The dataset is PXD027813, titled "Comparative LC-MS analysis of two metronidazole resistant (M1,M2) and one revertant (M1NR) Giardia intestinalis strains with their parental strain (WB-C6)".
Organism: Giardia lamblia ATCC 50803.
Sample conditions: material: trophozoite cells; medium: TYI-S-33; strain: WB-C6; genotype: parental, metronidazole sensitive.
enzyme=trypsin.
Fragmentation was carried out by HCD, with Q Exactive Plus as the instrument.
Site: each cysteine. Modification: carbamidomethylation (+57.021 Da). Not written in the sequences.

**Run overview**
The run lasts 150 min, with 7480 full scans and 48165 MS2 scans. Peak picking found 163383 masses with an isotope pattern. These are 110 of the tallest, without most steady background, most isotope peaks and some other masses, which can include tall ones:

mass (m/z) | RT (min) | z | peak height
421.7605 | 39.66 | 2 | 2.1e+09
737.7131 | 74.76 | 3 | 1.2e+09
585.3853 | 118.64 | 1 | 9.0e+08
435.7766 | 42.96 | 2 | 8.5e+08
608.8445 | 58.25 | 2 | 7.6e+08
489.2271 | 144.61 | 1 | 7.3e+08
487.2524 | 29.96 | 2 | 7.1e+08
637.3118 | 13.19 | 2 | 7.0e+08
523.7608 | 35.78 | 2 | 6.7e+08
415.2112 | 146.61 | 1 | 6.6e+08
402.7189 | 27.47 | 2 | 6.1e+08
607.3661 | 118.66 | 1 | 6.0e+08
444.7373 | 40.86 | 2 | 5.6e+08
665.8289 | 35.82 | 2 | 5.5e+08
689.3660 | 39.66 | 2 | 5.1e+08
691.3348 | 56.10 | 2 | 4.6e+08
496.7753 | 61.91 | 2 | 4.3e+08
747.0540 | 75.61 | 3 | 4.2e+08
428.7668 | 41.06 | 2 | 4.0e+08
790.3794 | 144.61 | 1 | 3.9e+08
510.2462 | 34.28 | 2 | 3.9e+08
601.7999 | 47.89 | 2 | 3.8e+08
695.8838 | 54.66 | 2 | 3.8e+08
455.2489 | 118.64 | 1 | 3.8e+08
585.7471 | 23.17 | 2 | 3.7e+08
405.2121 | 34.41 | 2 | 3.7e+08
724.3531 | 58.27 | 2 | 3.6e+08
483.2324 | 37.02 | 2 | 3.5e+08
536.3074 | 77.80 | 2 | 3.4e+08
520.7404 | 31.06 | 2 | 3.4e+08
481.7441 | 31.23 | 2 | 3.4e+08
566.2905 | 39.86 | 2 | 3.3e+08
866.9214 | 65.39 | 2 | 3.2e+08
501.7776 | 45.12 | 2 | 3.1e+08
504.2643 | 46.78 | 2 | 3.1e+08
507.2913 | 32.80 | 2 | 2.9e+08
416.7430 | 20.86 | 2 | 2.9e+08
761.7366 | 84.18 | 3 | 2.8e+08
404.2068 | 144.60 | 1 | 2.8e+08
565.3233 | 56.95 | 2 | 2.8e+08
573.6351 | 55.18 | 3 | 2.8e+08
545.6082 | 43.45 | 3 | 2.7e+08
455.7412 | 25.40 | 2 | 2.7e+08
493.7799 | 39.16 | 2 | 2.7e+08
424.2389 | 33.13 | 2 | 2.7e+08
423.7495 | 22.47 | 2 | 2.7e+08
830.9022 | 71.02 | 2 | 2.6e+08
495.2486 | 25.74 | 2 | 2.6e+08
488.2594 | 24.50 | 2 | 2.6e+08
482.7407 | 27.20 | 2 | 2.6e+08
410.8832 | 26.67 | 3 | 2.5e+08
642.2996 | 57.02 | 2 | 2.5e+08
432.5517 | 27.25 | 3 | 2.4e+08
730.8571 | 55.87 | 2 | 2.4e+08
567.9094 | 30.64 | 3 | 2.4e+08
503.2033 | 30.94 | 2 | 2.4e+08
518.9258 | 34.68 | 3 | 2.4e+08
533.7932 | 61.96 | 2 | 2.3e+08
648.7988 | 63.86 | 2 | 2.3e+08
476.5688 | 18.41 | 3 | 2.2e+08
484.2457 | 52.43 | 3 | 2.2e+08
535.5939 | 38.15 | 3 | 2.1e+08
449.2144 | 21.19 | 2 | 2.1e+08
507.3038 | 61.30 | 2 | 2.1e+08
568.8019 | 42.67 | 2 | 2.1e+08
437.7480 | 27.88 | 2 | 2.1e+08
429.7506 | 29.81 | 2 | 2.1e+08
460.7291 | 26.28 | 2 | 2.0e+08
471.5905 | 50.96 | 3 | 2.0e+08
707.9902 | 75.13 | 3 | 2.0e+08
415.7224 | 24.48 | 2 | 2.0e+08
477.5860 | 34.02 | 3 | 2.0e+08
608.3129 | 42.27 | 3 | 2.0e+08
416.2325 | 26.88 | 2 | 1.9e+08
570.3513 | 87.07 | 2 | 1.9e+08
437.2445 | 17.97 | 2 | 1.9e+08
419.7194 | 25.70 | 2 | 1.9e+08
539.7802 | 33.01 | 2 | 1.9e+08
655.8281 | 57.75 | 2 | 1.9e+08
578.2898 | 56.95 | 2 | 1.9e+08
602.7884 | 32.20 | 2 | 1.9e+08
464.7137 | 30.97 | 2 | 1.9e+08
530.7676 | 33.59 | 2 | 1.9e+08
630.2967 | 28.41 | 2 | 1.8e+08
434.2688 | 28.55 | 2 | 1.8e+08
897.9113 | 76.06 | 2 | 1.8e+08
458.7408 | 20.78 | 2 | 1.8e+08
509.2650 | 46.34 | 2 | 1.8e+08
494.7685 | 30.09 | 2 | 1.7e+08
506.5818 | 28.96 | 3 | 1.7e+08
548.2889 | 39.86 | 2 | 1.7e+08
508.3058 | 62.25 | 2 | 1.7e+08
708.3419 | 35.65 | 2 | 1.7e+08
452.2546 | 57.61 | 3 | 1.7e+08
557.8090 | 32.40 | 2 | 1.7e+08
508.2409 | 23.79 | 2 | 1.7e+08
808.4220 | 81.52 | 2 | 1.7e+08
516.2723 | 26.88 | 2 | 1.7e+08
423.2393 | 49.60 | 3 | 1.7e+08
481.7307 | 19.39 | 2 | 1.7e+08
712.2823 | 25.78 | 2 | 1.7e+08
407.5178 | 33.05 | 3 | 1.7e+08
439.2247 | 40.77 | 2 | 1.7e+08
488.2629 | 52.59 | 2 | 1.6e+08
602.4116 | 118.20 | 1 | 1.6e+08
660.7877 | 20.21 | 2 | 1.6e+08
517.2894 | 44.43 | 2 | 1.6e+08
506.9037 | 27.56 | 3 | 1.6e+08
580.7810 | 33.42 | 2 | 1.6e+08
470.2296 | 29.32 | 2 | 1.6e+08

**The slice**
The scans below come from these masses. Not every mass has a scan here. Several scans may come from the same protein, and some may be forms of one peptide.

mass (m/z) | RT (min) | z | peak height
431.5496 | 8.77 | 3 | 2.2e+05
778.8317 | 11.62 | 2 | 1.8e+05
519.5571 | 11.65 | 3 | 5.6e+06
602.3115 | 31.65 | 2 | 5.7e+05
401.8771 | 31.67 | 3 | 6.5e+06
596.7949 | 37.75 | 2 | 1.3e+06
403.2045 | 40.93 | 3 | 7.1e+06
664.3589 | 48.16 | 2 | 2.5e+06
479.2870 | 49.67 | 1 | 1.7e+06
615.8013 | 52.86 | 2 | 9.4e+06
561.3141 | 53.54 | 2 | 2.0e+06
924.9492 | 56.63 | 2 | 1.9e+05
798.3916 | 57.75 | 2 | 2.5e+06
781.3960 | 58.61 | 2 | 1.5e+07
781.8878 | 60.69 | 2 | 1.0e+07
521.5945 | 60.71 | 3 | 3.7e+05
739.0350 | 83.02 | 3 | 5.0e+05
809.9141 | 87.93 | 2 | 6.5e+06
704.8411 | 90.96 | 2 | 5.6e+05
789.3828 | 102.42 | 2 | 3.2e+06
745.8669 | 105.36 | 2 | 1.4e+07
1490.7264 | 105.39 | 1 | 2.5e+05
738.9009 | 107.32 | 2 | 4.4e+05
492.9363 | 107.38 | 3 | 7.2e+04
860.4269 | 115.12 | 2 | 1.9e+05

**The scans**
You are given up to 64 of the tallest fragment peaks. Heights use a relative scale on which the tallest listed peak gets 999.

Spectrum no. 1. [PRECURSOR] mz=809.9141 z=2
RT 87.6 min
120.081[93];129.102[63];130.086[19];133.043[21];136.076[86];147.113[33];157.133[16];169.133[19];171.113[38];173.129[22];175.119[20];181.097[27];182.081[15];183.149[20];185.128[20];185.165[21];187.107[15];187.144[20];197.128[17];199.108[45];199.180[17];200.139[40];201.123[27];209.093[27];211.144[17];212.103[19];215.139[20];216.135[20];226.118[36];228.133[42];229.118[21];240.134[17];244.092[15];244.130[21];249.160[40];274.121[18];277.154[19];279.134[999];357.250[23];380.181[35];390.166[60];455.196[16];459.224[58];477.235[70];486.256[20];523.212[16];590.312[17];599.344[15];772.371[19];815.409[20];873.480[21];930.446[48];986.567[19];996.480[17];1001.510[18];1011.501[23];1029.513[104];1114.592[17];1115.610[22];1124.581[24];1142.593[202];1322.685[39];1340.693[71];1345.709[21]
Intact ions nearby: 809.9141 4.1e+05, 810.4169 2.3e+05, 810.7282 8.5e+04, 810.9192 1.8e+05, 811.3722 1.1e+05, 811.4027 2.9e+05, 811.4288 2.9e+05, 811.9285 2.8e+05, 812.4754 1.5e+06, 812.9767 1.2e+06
Putative peptide: KELDLTDDVLPTPY
Certainty: high, 99%
Alternative assignments: none
Matched peaks: 136.076 imm Y, 171.113 int. PT-CO, 181.097 int. PT-H2O, 182.081 y(1), 183.149 int. LP-CO, 187.144 int. LT-CO, 197.128 int. LT-H2O, 199.108 int. PT, 201.123 int. LD-CO, 211.144 int. LP, 215.139 int. LT, 229.118 int. LD, 240.134 b(2)-H2O, 279.134 y(2), 380.181 y(3), 459.224 y(4)-H2O, 477.235 y(4), 486.256 b(4), 590.312 y(5), 599.344 b(5), 815.409 b(7), 930.446 b(8), 1001.510 a(9), 1011.501 b(9)-H2O, 1029.513 b(9), 1114.592 a(10), 1124.581 b(10)-H2O, 1142.593 b(10), 1322.685 b(12)-H2O, 1340.693 b(12)

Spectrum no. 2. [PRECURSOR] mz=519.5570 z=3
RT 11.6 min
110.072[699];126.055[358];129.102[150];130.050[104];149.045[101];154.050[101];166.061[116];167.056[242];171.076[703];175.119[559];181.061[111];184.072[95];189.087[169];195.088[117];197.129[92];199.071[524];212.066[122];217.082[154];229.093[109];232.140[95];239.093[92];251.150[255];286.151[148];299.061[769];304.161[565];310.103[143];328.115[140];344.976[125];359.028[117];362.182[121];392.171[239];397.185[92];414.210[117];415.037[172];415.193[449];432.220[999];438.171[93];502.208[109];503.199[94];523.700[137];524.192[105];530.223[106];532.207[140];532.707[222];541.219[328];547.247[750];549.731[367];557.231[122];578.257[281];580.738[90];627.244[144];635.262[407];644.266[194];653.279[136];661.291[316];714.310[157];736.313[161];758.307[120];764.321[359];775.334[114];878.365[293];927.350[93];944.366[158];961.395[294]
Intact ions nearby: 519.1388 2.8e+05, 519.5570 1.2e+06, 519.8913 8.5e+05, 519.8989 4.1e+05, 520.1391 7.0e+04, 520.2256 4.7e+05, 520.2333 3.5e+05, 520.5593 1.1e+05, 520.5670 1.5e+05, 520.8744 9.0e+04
Putative peptide: ESEIHGENNDQER
Certainty: high, 99%
Alternative assignments: none
Matched peaks: 110.072 imm H, 175.119 y(1), 189.087 a(2), 195.088 int. HG, 199.071 b(2)-H2O, 217.082 b(2), 229.093 int. NN, 251.150 int. IH, 286.151 y(2)-H2O, 304.161 y(2), 328.115 b(3)-H2O, 414.210 y(3)-H2O, 415.193 y(3)-NH3, 432.220 y(3), 438.171 int. HGEN, 530.223 y(4)-NH3, 541.219 y(9)-NH3++, 547.247 y(4), 549.731 y(9)++, 578.257 b(5)-H2O, 644.266 y(5)-NH3, 661.291 y(5), 714.310 y(12)++, 758.307 y(6)-NH3, 764.321 b(7)-H2O, 775.334 y(6), 878.365 b(8)-H2O, 944.366 y(8)-NH3, 961.395 y(8)

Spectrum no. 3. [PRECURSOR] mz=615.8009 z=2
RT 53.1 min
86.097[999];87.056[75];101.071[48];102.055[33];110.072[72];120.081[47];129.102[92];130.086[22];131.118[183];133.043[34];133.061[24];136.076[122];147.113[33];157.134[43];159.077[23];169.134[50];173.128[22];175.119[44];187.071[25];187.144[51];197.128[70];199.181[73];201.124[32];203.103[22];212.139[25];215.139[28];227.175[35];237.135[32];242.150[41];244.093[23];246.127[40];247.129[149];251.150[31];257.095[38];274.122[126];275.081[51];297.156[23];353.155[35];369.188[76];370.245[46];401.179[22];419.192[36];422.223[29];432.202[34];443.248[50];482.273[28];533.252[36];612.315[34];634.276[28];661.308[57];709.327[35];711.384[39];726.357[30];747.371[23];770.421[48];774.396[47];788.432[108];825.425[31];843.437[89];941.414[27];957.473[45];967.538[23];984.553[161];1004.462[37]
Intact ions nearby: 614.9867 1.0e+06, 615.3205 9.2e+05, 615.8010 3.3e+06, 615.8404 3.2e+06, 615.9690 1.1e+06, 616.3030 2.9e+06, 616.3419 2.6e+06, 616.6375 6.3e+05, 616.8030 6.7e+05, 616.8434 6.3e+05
Putative peptide: LCNPTYLHVN
Certainty: medium, 65%
Alternative assignments: none
Matched peaks: 86.097 imm L/I, 87.056 imm N, 110.072 imm H, 133.043 imm C(cam), 133.061 y(1), 136.076 imm Y, 237.135 int. HV, 246.127 a(2), 251.150 int. LH, 274.122 b(2), 275.081 int. CN, 369.188 y(3), 422.223 y(7)++, 482.273 y(4), 612.315 int. PTYLH, 711.384 int. PTYLHV, 825.425 y(7)-H2O, 843.437 y(7), 957.473 y(8)

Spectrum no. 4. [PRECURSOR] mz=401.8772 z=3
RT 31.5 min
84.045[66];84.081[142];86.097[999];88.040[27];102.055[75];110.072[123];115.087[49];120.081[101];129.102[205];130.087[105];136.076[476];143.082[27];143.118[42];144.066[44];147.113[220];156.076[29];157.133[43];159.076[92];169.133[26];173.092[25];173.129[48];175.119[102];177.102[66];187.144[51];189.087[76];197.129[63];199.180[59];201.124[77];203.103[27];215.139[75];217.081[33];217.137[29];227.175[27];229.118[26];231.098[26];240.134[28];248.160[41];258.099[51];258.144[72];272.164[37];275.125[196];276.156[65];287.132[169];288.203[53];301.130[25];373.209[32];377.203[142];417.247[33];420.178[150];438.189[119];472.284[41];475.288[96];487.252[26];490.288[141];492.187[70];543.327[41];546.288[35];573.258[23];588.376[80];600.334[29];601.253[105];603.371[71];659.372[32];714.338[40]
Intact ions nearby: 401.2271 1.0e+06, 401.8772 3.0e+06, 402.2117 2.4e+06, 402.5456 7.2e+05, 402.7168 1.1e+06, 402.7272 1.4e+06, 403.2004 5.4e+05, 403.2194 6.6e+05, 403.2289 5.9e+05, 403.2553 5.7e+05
Putative peptide: HHYYLLTEK
Certainty: high, 99%
Alternative assignments: none
Matched peaks: 84.045 imm E-H2O, 84.081 imm K-NH3, 86.097 imm L/I, 102.055 imm E, 110.072 imm H, 129.102 y(1)-H2O, 130.087 y(1)-NH3, 136.076 imm Y, 147.113 y(1), 187.144 int. LT-CO, 197.129 int. LT-H2O, 199.180 int. LL-CO, 203.103 int. TE-CO, 215.139 int. LT, 227.175 int. LL, 231.098 int. TE, 258.144 y(2)-H2O, 275.125 b(2), 276.156 y(2), 301.130 b(4)++, 377.203 y(3), 420.178 b(3)-H2O, 438.189 b(3), 490.288 y(4), 573.258 a(4), 601.253 b(4), 603.371 y(5), 714.338 b(5)

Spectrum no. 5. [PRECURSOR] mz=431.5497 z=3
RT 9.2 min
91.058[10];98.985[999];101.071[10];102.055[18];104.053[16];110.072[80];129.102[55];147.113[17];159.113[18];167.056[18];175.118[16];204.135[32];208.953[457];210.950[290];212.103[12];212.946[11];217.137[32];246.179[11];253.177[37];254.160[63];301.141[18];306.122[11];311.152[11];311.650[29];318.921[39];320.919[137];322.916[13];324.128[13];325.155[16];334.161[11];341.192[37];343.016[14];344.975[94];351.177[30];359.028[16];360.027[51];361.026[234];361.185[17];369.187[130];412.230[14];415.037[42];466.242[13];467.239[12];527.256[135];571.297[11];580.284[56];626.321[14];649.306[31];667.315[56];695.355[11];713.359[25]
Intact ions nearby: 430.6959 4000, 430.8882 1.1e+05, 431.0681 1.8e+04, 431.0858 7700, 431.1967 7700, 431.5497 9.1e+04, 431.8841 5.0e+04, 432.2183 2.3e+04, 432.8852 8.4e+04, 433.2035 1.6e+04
Putative peptide: RPDPNSVDAHGK
Certainty: high, 99%
Alternative assignments: none
Matched peaks: 110.072 imm H, 129.102 y(1)-H2O, 147.113 y(1), 204.135 y(2), 254.160 b(2), 324.128 int. DAH, 325.155 b(6)-H2O++, 334.161 b(6)++, 341.192 y(3), 351.177 b(3)-H2O, 369.187 b(3), 412.230 y(4), 466.242 b(4), 527.256 y(5), 580.284 b(5), 626.321 y(6), 649.306 b(6)-H2O, 667.315 b(6), 695.355 y(7)-H2O, 713.359 y(7)

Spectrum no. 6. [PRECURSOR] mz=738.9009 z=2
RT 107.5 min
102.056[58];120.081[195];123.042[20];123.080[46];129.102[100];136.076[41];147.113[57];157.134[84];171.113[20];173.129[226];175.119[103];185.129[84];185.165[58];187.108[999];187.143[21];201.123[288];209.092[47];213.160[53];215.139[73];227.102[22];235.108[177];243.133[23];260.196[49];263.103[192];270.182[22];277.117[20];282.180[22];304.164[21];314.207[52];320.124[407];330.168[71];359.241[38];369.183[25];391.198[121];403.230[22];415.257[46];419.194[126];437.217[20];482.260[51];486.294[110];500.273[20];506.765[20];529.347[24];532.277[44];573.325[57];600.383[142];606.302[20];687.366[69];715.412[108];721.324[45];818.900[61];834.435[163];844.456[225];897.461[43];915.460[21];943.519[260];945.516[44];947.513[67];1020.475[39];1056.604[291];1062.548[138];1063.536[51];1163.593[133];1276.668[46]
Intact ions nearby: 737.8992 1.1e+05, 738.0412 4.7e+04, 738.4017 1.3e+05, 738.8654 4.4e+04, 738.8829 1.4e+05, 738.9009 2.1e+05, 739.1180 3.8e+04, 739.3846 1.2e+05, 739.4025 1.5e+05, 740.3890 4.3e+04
Putative peptide: SLLTDIFNSPELK
Certainty: high, 99%
Alternative assignments: none
Matched peaks: 102.056 imm E, 120.081 imm F, 129.102 y(1)-H2O, 147.113 y(1), 173.129 a(2), 201.123 b(2), 260.196 y(2), 314.207 b(3), 330.168 int. LTD, 415.257 b(4), 486.294 y(4), 573.325 y(5), 687.366 y(6), 834.435 y(7), 947.513 y(8), 1062.548 y(9), 1163.593 y(10), 1276.668 y(11)
Likely interfering peptide: DFGVLVEDAGIALR [z=2] - 175.119 y(1), 263.103 b(2), 320.124 b(3), 359.241 y(3), 419.194 b(4), 529.347 y(5), 532.277 b(5), 600.383 y(6), 715.412 y(7), 844.456 y(8), 943.519 y(9), 1056.604 y(10)

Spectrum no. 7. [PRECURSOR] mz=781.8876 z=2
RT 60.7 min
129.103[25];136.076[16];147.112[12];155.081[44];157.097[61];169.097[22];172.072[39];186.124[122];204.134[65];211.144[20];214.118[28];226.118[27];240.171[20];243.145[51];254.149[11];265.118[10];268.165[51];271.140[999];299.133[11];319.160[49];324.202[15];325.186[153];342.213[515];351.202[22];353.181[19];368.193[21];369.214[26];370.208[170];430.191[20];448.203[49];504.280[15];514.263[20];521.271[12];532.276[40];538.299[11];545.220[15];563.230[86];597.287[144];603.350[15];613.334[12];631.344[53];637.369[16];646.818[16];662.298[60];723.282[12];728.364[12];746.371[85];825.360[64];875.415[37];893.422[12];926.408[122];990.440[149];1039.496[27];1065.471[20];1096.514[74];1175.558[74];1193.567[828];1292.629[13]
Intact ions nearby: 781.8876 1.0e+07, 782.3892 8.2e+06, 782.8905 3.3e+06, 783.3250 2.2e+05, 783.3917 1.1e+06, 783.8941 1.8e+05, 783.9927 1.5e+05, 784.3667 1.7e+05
Putative peptide: VGNVPGITYVDEN(+0.98)GK
Certainty: high, 99%
Alternative assignments: none
Matched peaks: 129.103 a(2), 136.076 imm Y, 147.112 y(1), 155.081 int. PG, 157.097 b(2), 172.072 int. GN, 186.124 y(2)-H2O, 204.134 y(2), 214.118 int. NV, 243.145 a(3), 254.149 int. VPG, 265.118 int. TY, 268.165 int. PGI, 271.140 b(3), 319.160 y(3), 342.213 a(4), 353.181 b(4)-NH3, 368.193 int. GNVP, 369.214 int. PGIT, 370.208 b(4), 430.191 y(4)-H2O, 448.203 y(4), 532.276 int. PGITY, 545.220 y(5)-H2O, 563.230 y(5), 597.287 y(11)++, 631.344 int. PGITYV, 637.369 b(7), 646.818 y(12)++, 662.298 y(6), 825.360 y(7), 926.408 y(8), 1039.496 y(9), 1096.514 y(10), 1175.558 y(11)-H2O, 1193.567 y(11), 1292.629 y(12)

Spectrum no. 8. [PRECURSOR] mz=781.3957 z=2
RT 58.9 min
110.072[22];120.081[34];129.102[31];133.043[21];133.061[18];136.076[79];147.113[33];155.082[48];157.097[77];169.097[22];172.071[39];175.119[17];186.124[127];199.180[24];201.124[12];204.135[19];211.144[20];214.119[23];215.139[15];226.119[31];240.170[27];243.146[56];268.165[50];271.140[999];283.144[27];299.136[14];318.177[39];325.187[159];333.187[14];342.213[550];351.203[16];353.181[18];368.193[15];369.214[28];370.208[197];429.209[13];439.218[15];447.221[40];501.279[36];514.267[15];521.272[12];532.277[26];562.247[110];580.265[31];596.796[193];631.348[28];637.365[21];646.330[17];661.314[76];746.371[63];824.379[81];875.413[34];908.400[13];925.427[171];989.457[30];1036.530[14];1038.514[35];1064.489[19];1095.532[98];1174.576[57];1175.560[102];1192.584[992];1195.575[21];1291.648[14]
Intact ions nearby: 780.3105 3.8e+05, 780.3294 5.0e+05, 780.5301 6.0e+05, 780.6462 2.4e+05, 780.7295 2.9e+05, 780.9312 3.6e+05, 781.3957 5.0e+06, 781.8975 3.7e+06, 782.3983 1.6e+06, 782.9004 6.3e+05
Relative to scan 7, the neutral mass is about 0.98 Da lighter. The peaks in common include scan 7's b(2), b(3), b(4), b(7), y(1) and y(2). Shifted by that mass: scan 7's y(3) to 318.177, y(4) to 447.221, y(5) to 562.247, y(6) to 661.314, y(7) to 824.379.
Putative peptide: VGNVPGITYVDENGK
Certainty: high, 99%
Alternative assignments: none
Matched peaks: 129.102 a(2), 136.076 imm Y, 147.113 y(1), 155.082 int. PG, 157.097 b(2), 172.071 int. GN, 186.124 y(2)-H2O, 204.135 y(2), 214.119 int. NV, 215.139 int. IT, 243.146 a(3), 268.165 int. PGI, 271.140 b(3), 318.177 y(3), 342.213 a(4), 353.181 b(4)-NH3, 368.193 int. GNVP, 369.214 int. PGIT, 370.208 b(4), 429.209 y(4)-H2O, 447.221 y(4), 532.277 int. PGITY, 562.247 y(5), 596.796 y(11)++, 631.348 int. PGITYV, 637.365 b(7), 646.330 y(12)++, 661.314 y(6), 824.379 y(7), 908.400 y(8)-NH3, 925.427 y(8), 1038.514 y(9), 1095.532 y(10), 1174.576 y(11)-H2O, 1175.560 y(11)-NH3, 1192.584 y(11), 1291.648 y(12)

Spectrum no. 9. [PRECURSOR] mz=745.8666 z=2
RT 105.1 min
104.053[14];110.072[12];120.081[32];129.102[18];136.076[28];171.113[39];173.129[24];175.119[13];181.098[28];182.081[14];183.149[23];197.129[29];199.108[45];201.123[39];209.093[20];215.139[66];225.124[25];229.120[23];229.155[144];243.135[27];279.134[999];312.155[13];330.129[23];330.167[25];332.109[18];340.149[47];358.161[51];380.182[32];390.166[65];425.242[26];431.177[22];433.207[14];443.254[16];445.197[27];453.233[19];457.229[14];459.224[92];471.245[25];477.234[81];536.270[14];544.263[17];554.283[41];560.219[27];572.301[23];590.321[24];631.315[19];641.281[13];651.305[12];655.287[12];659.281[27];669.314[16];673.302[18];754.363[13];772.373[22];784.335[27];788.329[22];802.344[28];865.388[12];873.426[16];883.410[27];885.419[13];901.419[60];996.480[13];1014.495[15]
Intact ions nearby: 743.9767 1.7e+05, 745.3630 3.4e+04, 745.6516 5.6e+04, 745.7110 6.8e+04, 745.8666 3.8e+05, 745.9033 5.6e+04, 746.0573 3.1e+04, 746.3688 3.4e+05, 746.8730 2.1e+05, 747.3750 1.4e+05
Relative to scan 1, the neutral mass is about 128.10 Da lighter. The peaks in common include that scan's y(1), y(2), y(3), y(4) and y(5). Shifted by that mass: scan 1's b(4) to 358.161 (b(3) here), b(5) to 471.245 (b(4) here), b(8) to 802.344 (b(7) here), b(9) to 901.419 (b(8) here), b(10) to 1014.495 (b(9) here).
Putative peptide: ELDLTDDVLPTPY
Certainty: high, 99%
Alternative assignments: none
Matched peaks: 136.076 imm Y, 171.113 int. PT-CO, 181.098 int. PT-H2O, 182.081 y(1), 199.108 int. PT, 201.123 int. LD-CO, 215.139 a(2), 225.124 b(2)-H2O, 229.120 int. LD, 243.135 b(2), 279.134 y(2), 330.129 int. DDV, 330.167 a(3), 332.109 int. TDD, 340.149 b(3)-H2O, 358.161 b(3), 380.182 y(3), 425.242 int. DVLP, 431.177 int. TDDV, 445.197 int. DLTD, 453.233 b(4)-H2O, 459.224 y(4)-H2O, 471.245 b(4), 477.234 y(4), 554.283 b(5)-H2O, 572.301 b(5), 590.321 y(5), 669.314 b(6)-H2O, 784.335 b(7)-H2O, 802.344 b(7), 873.426 a(8), 883.410 b(8)-H2O, 901.419 b(8), 996.480 b(9)-H2O, 1014.495 b(9)

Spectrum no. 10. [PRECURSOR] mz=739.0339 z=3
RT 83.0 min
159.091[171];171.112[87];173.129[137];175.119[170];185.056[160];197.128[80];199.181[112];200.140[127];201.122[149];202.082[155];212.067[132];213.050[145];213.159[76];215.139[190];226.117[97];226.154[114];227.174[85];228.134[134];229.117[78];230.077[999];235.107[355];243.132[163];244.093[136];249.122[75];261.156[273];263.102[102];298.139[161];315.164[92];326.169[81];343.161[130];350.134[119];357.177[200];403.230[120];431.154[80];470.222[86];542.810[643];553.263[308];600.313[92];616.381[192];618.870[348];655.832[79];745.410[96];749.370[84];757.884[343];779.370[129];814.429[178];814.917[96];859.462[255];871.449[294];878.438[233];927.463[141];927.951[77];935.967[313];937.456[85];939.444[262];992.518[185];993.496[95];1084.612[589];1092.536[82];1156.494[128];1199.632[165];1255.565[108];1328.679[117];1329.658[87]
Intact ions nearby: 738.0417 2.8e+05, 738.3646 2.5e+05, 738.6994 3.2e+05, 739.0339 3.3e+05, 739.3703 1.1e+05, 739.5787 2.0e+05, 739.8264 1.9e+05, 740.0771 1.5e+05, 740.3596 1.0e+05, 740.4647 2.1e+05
Putative peptide: DNIENLWEDPKNEGGTILR selected as M+2
Certainty: low, 50%
Alternative assignments: DNIENIWEDPKNEGGTILR selected as M+2 (low, 50%)
I/L variants: identical fragment masses.
Matched peaks under the best match: 159.091 imm W, 175.119 y(1), 197.128 int. TI-H2O, 199.181 int. IL-CO, 200.140 int. NI-CO, 202.082 a(2), 212.067 b(2)-H2O, 213.050 b(2)-NH3, 215.139 int. TI, 226.154 int. PK, 227.174 int. IL, 228.134 int. NI, 230.077 b(2), 243.132 int. IE, 244.093 int. EN, 315.164 a(3), 343.161 b(3), 357.177 int. NIE, 431.154 int. WED, 470.222 int. EDPK, 542.810 y(10)++, 616.381 y(6), 655.832 y(12)-H2O++, 745.410 y(7), 749.370 y(13)-NH3++, 757.884 y(13)++, 814.429 y(14)++, 859.462 y(8), 871.449 y(15)++, 927.463 y(16)-NH3++, 935.967 y(16)++, 992.518 y(17)++, 1084.612 y(10), 1199.632 y(11), 1328.679 y(12)

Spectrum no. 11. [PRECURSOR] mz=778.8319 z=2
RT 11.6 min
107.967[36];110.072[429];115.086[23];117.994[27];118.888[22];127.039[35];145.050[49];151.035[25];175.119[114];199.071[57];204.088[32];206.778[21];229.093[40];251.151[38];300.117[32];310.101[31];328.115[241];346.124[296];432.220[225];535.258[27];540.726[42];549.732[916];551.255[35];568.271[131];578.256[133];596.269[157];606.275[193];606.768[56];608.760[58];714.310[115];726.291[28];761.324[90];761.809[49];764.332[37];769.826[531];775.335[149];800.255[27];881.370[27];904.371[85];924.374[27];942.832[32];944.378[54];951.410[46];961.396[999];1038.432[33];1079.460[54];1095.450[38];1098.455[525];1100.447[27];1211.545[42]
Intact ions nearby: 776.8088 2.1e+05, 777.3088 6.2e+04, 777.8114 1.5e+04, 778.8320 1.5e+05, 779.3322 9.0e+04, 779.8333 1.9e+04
The same neutral mass as scan 2, at another charge and at about the same time. Shared peaks include scan 2's y(1), y(3), y(6), y(8), y(9)++ and y(12)++.
Putative peptide: ESEIHGENNDQER
Certainty: high, 99%
Alternative assignments: none
Matched peaks: 110.072 imm H, 175.119 y(1), 199.071 b(2)-H2O, 229.093 int. NN, 251.151 int. IH, 328.115 b(3)-H2O, 346.124 b(3), 432.220 y(3), 540.726 y(9)-H2O++, 549.732 y(9)++, 568.271 a(5), 578.256 b(5)-H2O, 596.269 b(5), 606.275 y(10)++, 714.310 y(12)++, 769.826 precursor-H2O++, 775.335 y(6), 904.371 y(7), 944.378 y(8)-NH3, 961.396 y(8), 1098.455 y(9), 1211.545 y(10)

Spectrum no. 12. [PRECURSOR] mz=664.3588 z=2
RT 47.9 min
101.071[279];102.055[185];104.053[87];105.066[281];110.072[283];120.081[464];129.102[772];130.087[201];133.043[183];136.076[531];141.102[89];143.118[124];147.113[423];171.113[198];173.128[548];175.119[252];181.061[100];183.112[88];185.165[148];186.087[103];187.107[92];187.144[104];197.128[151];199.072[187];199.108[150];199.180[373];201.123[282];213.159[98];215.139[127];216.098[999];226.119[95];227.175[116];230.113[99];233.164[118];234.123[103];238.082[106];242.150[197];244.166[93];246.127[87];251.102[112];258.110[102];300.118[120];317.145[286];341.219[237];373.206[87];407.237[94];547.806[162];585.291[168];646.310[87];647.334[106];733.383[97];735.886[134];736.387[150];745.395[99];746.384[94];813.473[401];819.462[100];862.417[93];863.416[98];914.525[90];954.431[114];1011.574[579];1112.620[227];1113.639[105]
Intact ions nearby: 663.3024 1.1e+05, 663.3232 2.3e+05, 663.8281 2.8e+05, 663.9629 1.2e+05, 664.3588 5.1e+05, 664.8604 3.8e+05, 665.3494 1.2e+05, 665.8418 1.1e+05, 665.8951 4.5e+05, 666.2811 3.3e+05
Putative peptide: SQTPTPVLEVEK
Certainty: fairly high, 90%
Alternative assignments: none
Matched peaks: 101.071 imm Q, 102.055 imm E, 129.102 y(1)-H2O, 130.087 y(1)-NH3, 147.113 y(1), 199.072 b(2)-NH3, 216.098 b(2), 300.118 b(3)-NH3, 317.145 b(3), 407.237 y(7)++, 547.806 y(10)-H2O++, 813.473 y(7), 914.525 y(8), 1011.574 y(9), 1112.620 y(10)

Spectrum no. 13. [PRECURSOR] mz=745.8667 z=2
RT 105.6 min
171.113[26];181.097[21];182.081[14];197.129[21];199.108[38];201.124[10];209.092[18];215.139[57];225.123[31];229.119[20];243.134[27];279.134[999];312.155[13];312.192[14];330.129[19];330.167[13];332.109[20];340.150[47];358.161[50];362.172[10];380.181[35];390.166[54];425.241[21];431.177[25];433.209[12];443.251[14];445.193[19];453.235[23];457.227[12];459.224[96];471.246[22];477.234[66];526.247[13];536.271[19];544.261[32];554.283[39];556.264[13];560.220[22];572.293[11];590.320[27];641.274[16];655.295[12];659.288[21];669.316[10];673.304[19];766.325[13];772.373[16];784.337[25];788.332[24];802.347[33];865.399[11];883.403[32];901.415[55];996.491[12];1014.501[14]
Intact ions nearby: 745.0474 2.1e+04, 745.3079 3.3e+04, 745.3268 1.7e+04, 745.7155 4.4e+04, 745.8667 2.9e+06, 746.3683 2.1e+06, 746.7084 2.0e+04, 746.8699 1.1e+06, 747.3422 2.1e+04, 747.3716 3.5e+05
Same precursor as scan 9. Shared peaks include scan 9's b(7), b(8), b(9), y(1), y(2), y(3), y(4) and y(5).
Putative peptide: ELDLTDDVLPTPY
Certainty: high, 99%
Alternative assignments: none
Matched peaks: 171.113 int. PT-CO, 181.097 int. PT-H2O, 182.081 y(1), 199.108 int. PT, 201.124 int. LD-CO, 215.139 a(2), 225.123 b(2)-H2O, 229.119 int. LD, 243.134 b(2), 279.134 y(2), 312.192 int. LPT, 330.129 int. DDV, 330.167 a(3), 332.109 int. TDD, 340.150 b(3)-H2O, 358.161 b(3), 362.172 y(3)-H2O, 380.181 y(3), 425.241 int. DVLP, 431.177 int. TDDV, 443.251 a(4), 445.193 int. DLTD, 453.235 b(4)-H2O, 459.224 y(4)-H2O, 471.246 b(4), 477.234 y(4), 554.283 b(5)-H2O, 572.293 b(5), 590.320 y(5), 669.316 b(6)-H2O, 784.337 b(7)-H2O, 802.347 b(7), 883.403 b(8)-H2O, 901.415 b(8), 996.491 b(9)-H2O, 1014.501 b(9)

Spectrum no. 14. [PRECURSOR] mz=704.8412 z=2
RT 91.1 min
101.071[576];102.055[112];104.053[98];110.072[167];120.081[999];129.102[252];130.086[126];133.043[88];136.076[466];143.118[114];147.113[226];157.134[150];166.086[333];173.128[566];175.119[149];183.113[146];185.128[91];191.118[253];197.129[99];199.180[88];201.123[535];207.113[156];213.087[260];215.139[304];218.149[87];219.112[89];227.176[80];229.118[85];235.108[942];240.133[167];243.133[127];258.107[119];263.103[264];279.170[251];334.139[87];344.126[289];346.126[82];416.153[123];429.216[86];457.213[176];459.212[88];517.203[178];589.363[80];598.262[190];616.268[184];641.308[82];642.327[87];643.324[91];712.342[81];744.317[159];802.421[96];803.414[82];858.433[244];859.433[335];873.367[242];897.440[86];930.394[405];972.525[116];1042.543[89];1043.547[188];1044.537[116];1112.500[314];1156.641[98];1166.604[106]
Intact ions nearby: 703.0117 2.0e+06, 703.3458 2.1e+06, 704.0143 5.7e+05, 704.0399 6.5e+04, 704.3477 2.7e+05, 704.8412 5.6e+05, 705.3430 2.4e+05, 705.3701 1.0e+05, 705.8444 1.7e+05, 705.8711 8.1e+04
Putative peptide: unknown

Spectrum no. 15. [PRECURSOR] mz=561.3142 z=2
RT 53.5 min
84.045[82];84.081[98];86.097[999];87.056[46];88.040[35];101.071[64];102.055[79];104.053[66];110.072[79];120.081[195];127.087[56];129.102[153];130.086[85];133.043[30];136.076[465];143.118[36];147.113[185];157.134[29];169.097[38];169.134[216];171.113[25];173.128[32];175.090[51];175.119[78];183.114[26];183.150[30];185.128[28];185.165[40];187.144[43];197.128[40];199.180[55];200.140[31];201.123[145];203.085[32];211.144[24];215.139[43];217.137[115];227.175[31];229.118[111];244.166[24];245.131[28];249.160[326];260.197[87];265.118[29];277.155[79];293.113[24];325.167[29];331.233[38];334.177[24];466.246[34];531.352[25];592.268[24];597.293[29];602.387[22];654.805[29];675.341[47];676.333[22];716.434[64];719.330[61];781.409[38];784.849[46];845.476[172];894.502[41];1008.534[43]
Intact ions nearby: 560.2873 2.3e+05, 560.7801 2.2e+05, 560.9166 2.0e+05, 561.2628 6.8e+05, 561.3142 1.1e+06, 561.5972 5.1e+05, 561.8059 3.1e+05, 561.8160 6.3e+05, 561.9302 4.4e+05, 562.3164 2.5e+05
Putative peptide: LYENASLALK
Certainty: high, 99%
Alternative assignments: none
Matched peaks: 84.045 imm E-H2O, 84.081 imm K-NH3, 86.097 imm L/I, 87.056 imm N, 102.055 imm E, 129.102 y(1)-H2O, 130.086 y(1)-NH3, 136.076 imm Y, 147.113 y(1), 157.134 int. LA-CO, 173.128 int. SL-CO, 183.114 int. SL-H2O, 185.128 int. LA, 201.123 int. SL, 249.160 a(2), 260.197 y(2), 265.118 int. YE-CO, 277.155 b(2), 293.113 int. YE, 331.233 y(3), 531.352 y(5), 602.387 y(6), 716.434 y(7), 845.476 y(8), 1008.534 y(9)

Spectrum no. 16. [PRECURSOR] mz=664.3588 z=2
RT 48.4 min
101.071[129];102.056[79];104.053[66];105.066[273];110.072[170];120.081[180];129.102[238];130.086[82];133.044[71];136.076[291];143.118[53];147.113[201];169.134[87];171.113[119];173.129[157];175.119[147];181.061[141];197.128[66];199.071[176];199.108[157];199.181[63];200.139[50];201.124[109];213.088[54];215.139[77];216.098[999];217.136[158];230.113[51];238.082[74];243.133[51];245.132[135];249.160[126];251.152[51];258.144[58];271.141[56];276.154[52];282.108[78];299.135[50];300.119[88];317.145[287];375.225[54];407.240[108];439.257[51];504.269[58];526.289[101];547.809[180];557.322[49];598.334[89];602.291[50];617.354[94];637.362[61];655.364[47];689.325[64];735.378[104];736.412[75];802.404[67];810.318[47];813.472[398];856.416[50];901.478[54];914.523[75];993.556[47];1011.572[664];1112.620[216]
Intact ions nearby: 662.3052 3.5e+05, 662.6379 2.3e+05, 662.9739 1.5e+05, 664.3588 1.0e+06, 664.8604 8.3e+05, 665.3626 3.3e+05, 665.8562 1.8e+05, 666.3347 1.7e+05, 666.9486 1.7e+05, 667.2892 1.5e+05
The same precursor as scan 12. The peaks in common include that scan's b(2), b(3), y(1), y(7), y(7)++, y(8), y(9) and y(10).
Putative peptide: SQTPTPVLEVEK
Certainty: high, 99%
Alternative assignments: none
Matched peaks: 101.071 imm Q, 102.056 imm E, 129.102 y(1)-H2O, 130.086 y(1)-NH3, 147.113 y(1), 169.134 int. PV-CO, 171.113 int. TP-CO, 197.128 int. PV, 199.071 b(2)-NH3, 199.108 int. TP, 215.139 int. LE-CO, 216.098 b(2), 230.113 int. QT, 243.133 int. LE, 258.144 y(2)-H2O, 276.154 y(2), 299.135 b(3)-H2O, 300.119 b(3)-NH3, 317.145 b(3), 375.225 y(3), 407.240 y(7)++, 439.257 int. PVLE, 504.269 y(4), 547.809 y(10)-H2O++, 617.354 y(5), 813.472 y(7), 914.523 y(8), 993.556 y(9)-H2O, 1011.572 y(9), 1112.620 y(10)

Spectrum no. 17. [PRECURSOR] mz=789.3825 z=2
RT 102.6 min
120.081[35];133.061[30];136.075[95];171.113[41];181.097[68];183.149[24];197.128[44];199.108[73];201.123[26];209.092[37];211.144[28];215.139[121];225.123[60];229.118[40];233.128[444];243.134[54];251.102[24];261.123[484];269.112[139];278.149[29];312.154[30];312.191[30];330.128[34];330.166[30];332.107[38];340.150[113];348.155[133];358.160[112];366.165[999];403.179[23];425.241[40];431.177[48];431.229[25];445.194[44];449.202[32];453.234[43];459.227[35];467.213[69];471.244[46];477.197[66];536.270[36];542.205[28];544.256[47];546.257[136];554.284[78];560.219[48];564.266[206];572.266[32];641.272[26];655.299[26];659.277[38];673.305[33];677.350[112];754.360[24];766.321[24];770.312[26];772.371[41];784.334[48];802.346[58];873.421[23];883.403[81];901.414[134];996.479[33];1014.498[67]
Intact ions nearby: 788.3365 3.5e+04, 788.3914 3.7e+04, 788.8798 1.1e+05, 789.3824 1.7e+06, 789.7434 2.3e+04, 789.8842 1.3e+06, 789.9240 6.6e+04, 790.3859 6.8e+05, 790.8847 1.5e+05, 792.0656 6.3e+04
Against scan 13, the neutral mass is about 87.03 Da heavier. Shared peaks include that scan's b(2), b(3), b(4), b(7), b(8) and b(9). Shifted by that mass: scan 13's y(1) to 269.112 (y(2) here), y(2) to 366.165 (y(3) here), y(3) to 467.213 (y(4) here), y(4) to 564.266 (y(5) here), y(5) to 677.350 (y(6) here).
Putative peptide: ELDLTDDVLPTPYS
Certainty: high, 99%
Alternative assignments: none
Matched peaks: 136.075 imm Y, 171.113 int. PT-CO, 181.097 int. PT-H2O, 183.149 int. LP-CO, 199.108 int. PT, 201.123 int. LD-CO, 211.144 int. LP, 215.139 a(2), 225.123 b(2)-H2O, 229.118 int. LD, 233.128 int. PY-CO, 243.134 b(2), 251.102 y(2)-H2O, 261.123 int. PY, 269.112 y(2), 312.191 int. LPT, 330.128 int. DDV, 330.166 a(3), 332.107 int. TDD, 340.150 b(3)-H2O, 348.155 y(3)-H2O, 358.160 b(3), 366.165 y(3), 425.241 int. DVLP, 431.177 int. TDDV, 445.194 int. DLTD, 449.202 y(4)-H2O, 453.234 b(4)-H2O, 459.227 int. PTPY, 467.213 y(4), 471.244 b(4), 546.257 y(5)-H2O, 554.284 b(5)-H2O, 564.266 y(5), 677.350 y(6), 784.334 b(7)-H2O, 802.346 b(7), 873.421 a(8), 883.403 b(8)-H2O, 901.414 b(8), 996.479 b(9)-H2O, 1014.498 b(9)

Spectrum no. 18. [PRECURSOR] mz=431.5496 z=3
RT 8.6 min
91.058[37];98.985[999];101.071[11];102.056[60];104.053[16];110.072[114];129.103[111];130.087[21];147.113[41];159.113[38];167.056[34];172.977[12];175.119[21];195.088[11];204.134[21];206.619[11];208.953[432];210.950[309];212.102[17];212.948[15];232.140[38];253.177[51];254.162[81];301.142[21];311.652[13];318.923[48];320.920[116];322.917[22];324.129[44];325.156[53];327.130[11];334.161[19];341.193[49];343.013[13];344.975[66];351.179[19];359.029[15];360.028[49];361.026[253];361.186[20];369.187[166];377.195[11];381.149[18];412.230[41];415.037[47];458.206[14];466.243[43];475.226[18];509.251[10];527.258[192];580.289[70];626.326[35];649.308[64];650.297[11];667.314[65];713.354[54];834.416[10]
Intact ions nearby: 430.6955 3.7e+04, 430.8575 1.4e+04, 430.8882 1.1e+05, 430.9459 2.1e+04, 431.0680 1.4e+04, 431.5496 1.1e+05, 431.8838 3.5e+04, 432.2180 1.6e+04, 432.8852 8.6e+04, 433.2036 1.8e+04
The same precursor as scan 5. Shared peaks include that scan's b(6)++, y(1), y(2), y(3), y(4), y(5), y(6) and y(7).
Putative peptide: RPDPNSVDAHGK
Certainty: high, 99%
Alternative assignments: none
Matched peaks: 110.072 imm H, 129.103 y(1)-H2O, 130.087 y(1)-NH3, 147.113 y(1), 204.134 y(2), 206.619 y(4)++, 254.162 b(2), 324.129 int. DAH, 325.156 b(6)-H2O++, 327.130 int. DPN, 334.161 b(6)++, 341.193 y(3), 351.179 b(3)-H2O, 369.187 b(3), 381.149 int. DAHG, 412.230 y(4), 466.243 b(4), 509.251 y(5)-H2O, 527.258 y(5), 580.289 b(5), 626.326 y(6), 649.308 b(6)-H2O, 650.297 b(6)-NH3, 667.314 b(6), 713.354 y(7)

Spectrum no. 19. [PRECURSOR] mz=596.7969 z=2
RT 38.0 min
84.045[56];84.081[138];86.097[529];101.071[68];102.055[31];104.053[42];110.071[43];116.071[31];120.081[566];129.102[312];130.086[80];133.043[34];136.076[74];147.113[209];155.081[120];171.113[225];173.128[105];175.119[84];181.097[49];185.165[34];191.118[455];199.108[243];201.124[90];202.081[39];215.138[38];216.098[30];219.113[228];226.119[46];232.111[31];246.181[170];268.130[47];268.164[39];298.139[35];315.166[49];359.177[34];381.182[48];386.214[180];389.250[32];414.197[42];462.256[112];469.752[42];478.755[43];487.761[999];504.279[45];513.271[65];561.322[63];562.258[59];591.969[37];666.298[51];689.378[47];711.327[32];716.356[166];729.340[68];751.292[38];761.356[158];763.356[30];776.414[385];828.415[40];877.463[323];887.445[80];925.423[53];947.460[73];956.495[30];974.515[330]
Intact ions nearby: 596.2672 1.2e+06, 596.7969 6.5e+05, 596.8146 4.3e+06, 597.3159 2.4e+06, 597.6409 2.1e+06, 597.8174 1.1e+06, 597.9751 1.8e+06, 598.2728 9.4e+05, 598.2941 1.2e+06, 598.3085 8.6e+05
Putative peptide: no reliable match

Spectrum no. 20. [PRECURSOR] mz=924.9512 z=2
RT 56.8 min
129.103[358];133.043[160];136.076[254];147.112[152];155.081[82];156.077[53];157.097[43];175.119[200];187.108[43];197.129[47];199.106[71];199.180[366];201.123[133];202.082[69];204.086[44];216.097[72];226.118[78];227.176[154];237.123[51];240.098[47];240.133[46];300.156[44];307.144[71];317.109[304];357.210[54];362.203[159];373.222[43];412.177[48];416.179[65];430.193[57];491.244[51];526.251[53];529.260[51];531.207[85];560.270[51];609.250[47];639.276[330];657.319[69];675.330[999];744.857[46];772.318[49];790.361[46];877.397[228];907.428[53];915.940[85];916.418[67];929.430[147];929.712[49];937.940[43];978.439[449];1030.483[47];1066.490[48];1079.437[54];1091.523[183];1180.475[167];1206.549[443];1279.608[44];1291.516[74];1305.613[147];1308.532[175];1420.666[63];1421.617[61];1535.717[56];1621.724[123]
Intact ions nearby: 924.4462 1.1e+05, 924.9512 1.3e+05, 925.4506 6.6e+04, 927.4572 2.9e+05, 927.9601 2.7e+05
Putative peptide: LLSNDVDLTSDPSESQK selected as M+1
Certainty: high, 99%
Alternative assignments: none
Matched peaks: 129.103 y(1)-H2O, 147.112 y(1), 199.180 a(2), 201.123 int. LS, 202.082 int. SN, 216.097 int. SQ, 227.176 b(2), 317.109 int. SND, 362.203 y(3), 416.179 int. SNDV, 430.193 y(8)-H2O++, 491.244 y(4), 526.251 b(5)-NH3, 560.270 y(5)-H2O, 657.319 y(6)-H2O, 675.330 y(6), 790.361 y(7), 877.397 y(8), 915.940 precursor-NH3++, 978.439 y(9), 1091.523 y(10), 1206.549 y(11), 1305.613 y(12), 1420.666 y(13), 1621.724 y(15)

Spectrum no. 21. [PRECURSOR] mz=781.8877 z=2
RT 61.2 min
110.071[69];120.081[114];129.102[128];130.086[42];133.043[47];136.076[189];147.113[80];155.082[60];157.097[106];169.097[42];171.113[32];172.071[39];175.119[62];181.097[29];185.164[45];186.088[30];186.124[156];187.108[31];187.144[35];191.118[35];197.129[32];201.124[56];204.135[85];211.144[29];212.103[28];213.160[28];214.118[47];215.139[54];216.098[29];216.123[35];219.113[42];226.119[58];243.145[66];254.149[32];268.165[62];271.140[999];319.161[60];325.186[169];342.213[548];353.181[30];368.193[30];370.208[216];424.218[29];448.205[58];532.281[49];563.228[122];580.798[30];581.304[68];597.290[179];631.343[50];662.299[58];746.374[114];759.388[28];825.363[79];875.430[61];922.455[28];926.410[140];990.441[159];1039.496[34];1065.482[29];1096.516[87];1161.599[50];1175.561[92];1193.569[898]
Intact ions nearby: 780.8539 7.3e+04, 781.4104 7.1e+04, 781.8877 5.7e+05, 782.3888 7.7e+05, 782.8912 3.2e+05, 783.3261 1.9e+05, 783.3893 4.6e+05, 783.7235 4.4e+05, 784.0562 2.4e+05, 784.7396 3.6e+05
The same precursor as scan 7. Recurring here: that scan's y(5), y(6), y(7), y(8), y(9), y(10), y(11) and y(11)++.
Putative peptide: VGNVPGITYVDEN(+0.98)GK
Certainty: high, 99%
Alternative assignments: none
Matched peaks: 129.102 a(2), 130.086 y(1)-NH3, 136.076 imm Y, 147.113 y(1), 155.082 int. PG, 157.097 b(2), 171.113 int. GI, 172.071 int. GN, 186.124 y(2)-H2O, 187.108 y(2)-NH3, 187.144 int. IT-CO, 197.129 int. VP, 204.135 y(2), 214.118 int. NV, 215.139 int. IT, 243.145 a(3), 254.149 int. VPG, 268.165 int. PGI, 271.140 b(3), 319.161 y(3), 342.213 a(4), 353.181 b(4)-NH3, 368.193 int. GNVP, 370.208 b(4), 448.205 y(4), 532.281 int. PGITY, 563.228 y(5), 597.290 y(11)++, 631.343 int. PGITYV, 662.299 y(6), 825.363 y(7), 926.410 y(8), 1039.496 y(9), 1096.516 y(10), 1175.561 y(11)-H2O, 1193.569 y(11)

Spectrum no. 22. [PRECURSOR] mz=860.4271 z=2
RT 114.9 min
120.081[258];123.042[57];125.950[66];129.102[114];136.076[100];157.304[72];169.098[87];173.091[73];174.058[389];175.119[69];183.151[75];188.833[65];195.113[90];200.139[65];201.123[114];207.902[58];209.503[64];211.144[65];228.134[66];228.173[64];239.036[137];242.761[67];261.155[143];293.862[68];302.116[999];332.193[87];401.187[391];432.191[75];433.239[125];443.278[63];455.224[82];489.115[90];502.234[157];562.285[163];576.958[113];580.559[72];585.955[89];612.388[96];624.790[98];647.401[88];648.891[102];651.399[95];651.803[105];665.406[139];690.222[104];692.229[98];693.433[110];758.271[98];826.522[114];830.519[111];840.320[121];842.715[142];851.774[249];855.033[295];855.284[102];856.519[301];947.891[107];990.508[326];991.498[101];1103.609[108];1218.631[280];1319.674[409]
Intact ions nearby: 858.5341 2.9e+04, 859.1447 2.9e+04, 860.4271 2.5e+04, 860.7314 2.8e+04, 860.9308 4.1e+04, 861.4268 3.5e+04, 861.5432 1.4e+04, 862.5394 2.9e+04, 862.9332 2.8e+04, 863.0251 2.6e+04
Putative peptide: (+42.01)-MQVTDLESLVETANK
Certainty: high, 99%
Alternative assignments: none
Matched peaks: 129.102 y(1)-H2O, 173.091 int. TA, 174.058 b(1), 200.139 int. QV-CO, 201.123 int. VT, 228.134 int. QV, 261.155 y(2), 302.116 b(2), 332.193 y(3), 401.187 b(3), 433.239 y(4), 502.234 b(4), 562.285 y(5), 990.508 y(9), 1103.609 y(10), 1218.631 y(11), 1319.674 y(12)

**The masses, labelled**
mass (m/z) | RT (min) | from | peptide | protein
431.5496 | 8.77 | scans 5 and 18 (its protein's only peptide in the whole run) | RPDPNSVDAHGK | Uncharacterized protein (A0A644EYT5) (rests on one peptide)
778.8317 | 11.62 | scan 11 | ESEIHGENNDQER | Eukaryotic initiation factor 4E (A0A644F4S5)
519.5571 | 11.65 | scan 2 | ESEIHGENNDQER | Eukaryotic initiation factor 4E (A0A644F4S5)
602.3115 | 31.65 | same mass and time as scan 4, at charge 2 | HHYYLLTEK | Ribosomal protein S10B (A8BRX3)
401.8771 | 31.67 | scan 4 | HHYYLLTEK | Ribosomal protein S10B (A8BRX3)
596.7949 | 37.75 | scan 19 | no label | -
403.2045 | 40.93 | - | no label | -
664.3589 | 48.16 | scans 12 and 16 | SQTPTPVLEVEK | Eukaryotic initiation factor 4E (A0A644F4S5)
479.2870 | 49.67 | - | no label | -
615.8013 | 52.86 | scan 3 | LCNPTYLHVN (uncertain) | Ribosomal protein S10B (A8BRX3), if the peptide is right
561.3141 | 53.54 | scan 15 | LYENASLALK | Ribosomal protein S10B (A8BRX3)
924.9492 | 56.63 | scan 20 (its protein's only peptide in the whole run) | LLSNDVDLTSDPSESQK selected as M+1 | Uncharacterized protein (A0A644EYT5) (rests on one peptide)
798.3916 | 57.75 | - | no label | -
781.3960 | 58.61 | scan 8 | VGNVPGITYVDENGK | Ribosomal protein S10B (A8BRX3)
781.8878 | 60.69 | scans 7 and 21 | VGNVPGITYVDEN(+0.98)GK | Ribosomal protein S10B (A8BRX3)
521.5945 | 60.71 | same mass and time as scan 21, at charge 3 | VGNVPGITYVDEN(+0.98)GK | Ribosomal protein S10B (A8BRX3)
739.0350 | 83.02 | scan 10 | DNIENLWEDPKNEGGTILR selected as M+2 (I or L uncertain) | Eukaryotic initiation factor 4E (A0A644F4S5)
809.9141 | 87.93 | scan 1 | KELDLTDDVLPTPY | Ribosomal protein S10B (A8BRX3)
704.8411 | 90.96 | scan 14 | no label | -
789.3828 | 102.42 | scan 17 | ELDLTDDVLPTPYS | Ribosomal protein S10B (A8BRX3)
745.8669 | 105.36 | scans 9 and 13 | ELDLTDDVLPTPY | Ribosomal protein S10B (A8BRX3)
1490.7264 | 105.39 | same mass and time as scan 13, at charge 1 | ELDLTDDVLPTPY | Ribosomal protein S10B (A8BRX3)
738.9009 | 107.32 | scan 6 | SLLTDIFNSPELK | Eukaryotic initiation factor 4E (A0A644F4S5)
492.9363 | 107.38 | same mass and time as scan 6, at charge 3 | SLLTDIFNSPELK | Eukaryotic initiation factor 4E (A0A644F4S5)
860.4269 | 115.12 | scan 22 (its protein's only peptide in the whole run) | (+42.01)-MQVTDLESLVETANK | Uncharacterized protein (A0A644F4F1) (rests on one peptide)

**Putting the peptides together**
- Scans 1, 4, 7, 8, 9, 13, 15, 17 and 21: 6 peptides of Ribosomal protein S10B (GL50803_0010919, A8BRX3). These scans cover residues 16-25, 30-44, 74-82 and 89-103 of its 134 residues. Scan 3 may belong here too.
- Scans 2, 6, 10, 11, 12 and 16: 4 peptides of Eukaryotic initiation factor 4E (GL50803_0096264, A0A644F4S5). These scans cover residues 72-90, 101-113, 135-146 and 212-224 of its 268 residues.
- Scans 5, 18 and 20: 2 peptides of Uncharacterized protein (GL50803_004657, A0A644EYT5). These scans cover residues 330-341 and 497-513 of its 1589 residues.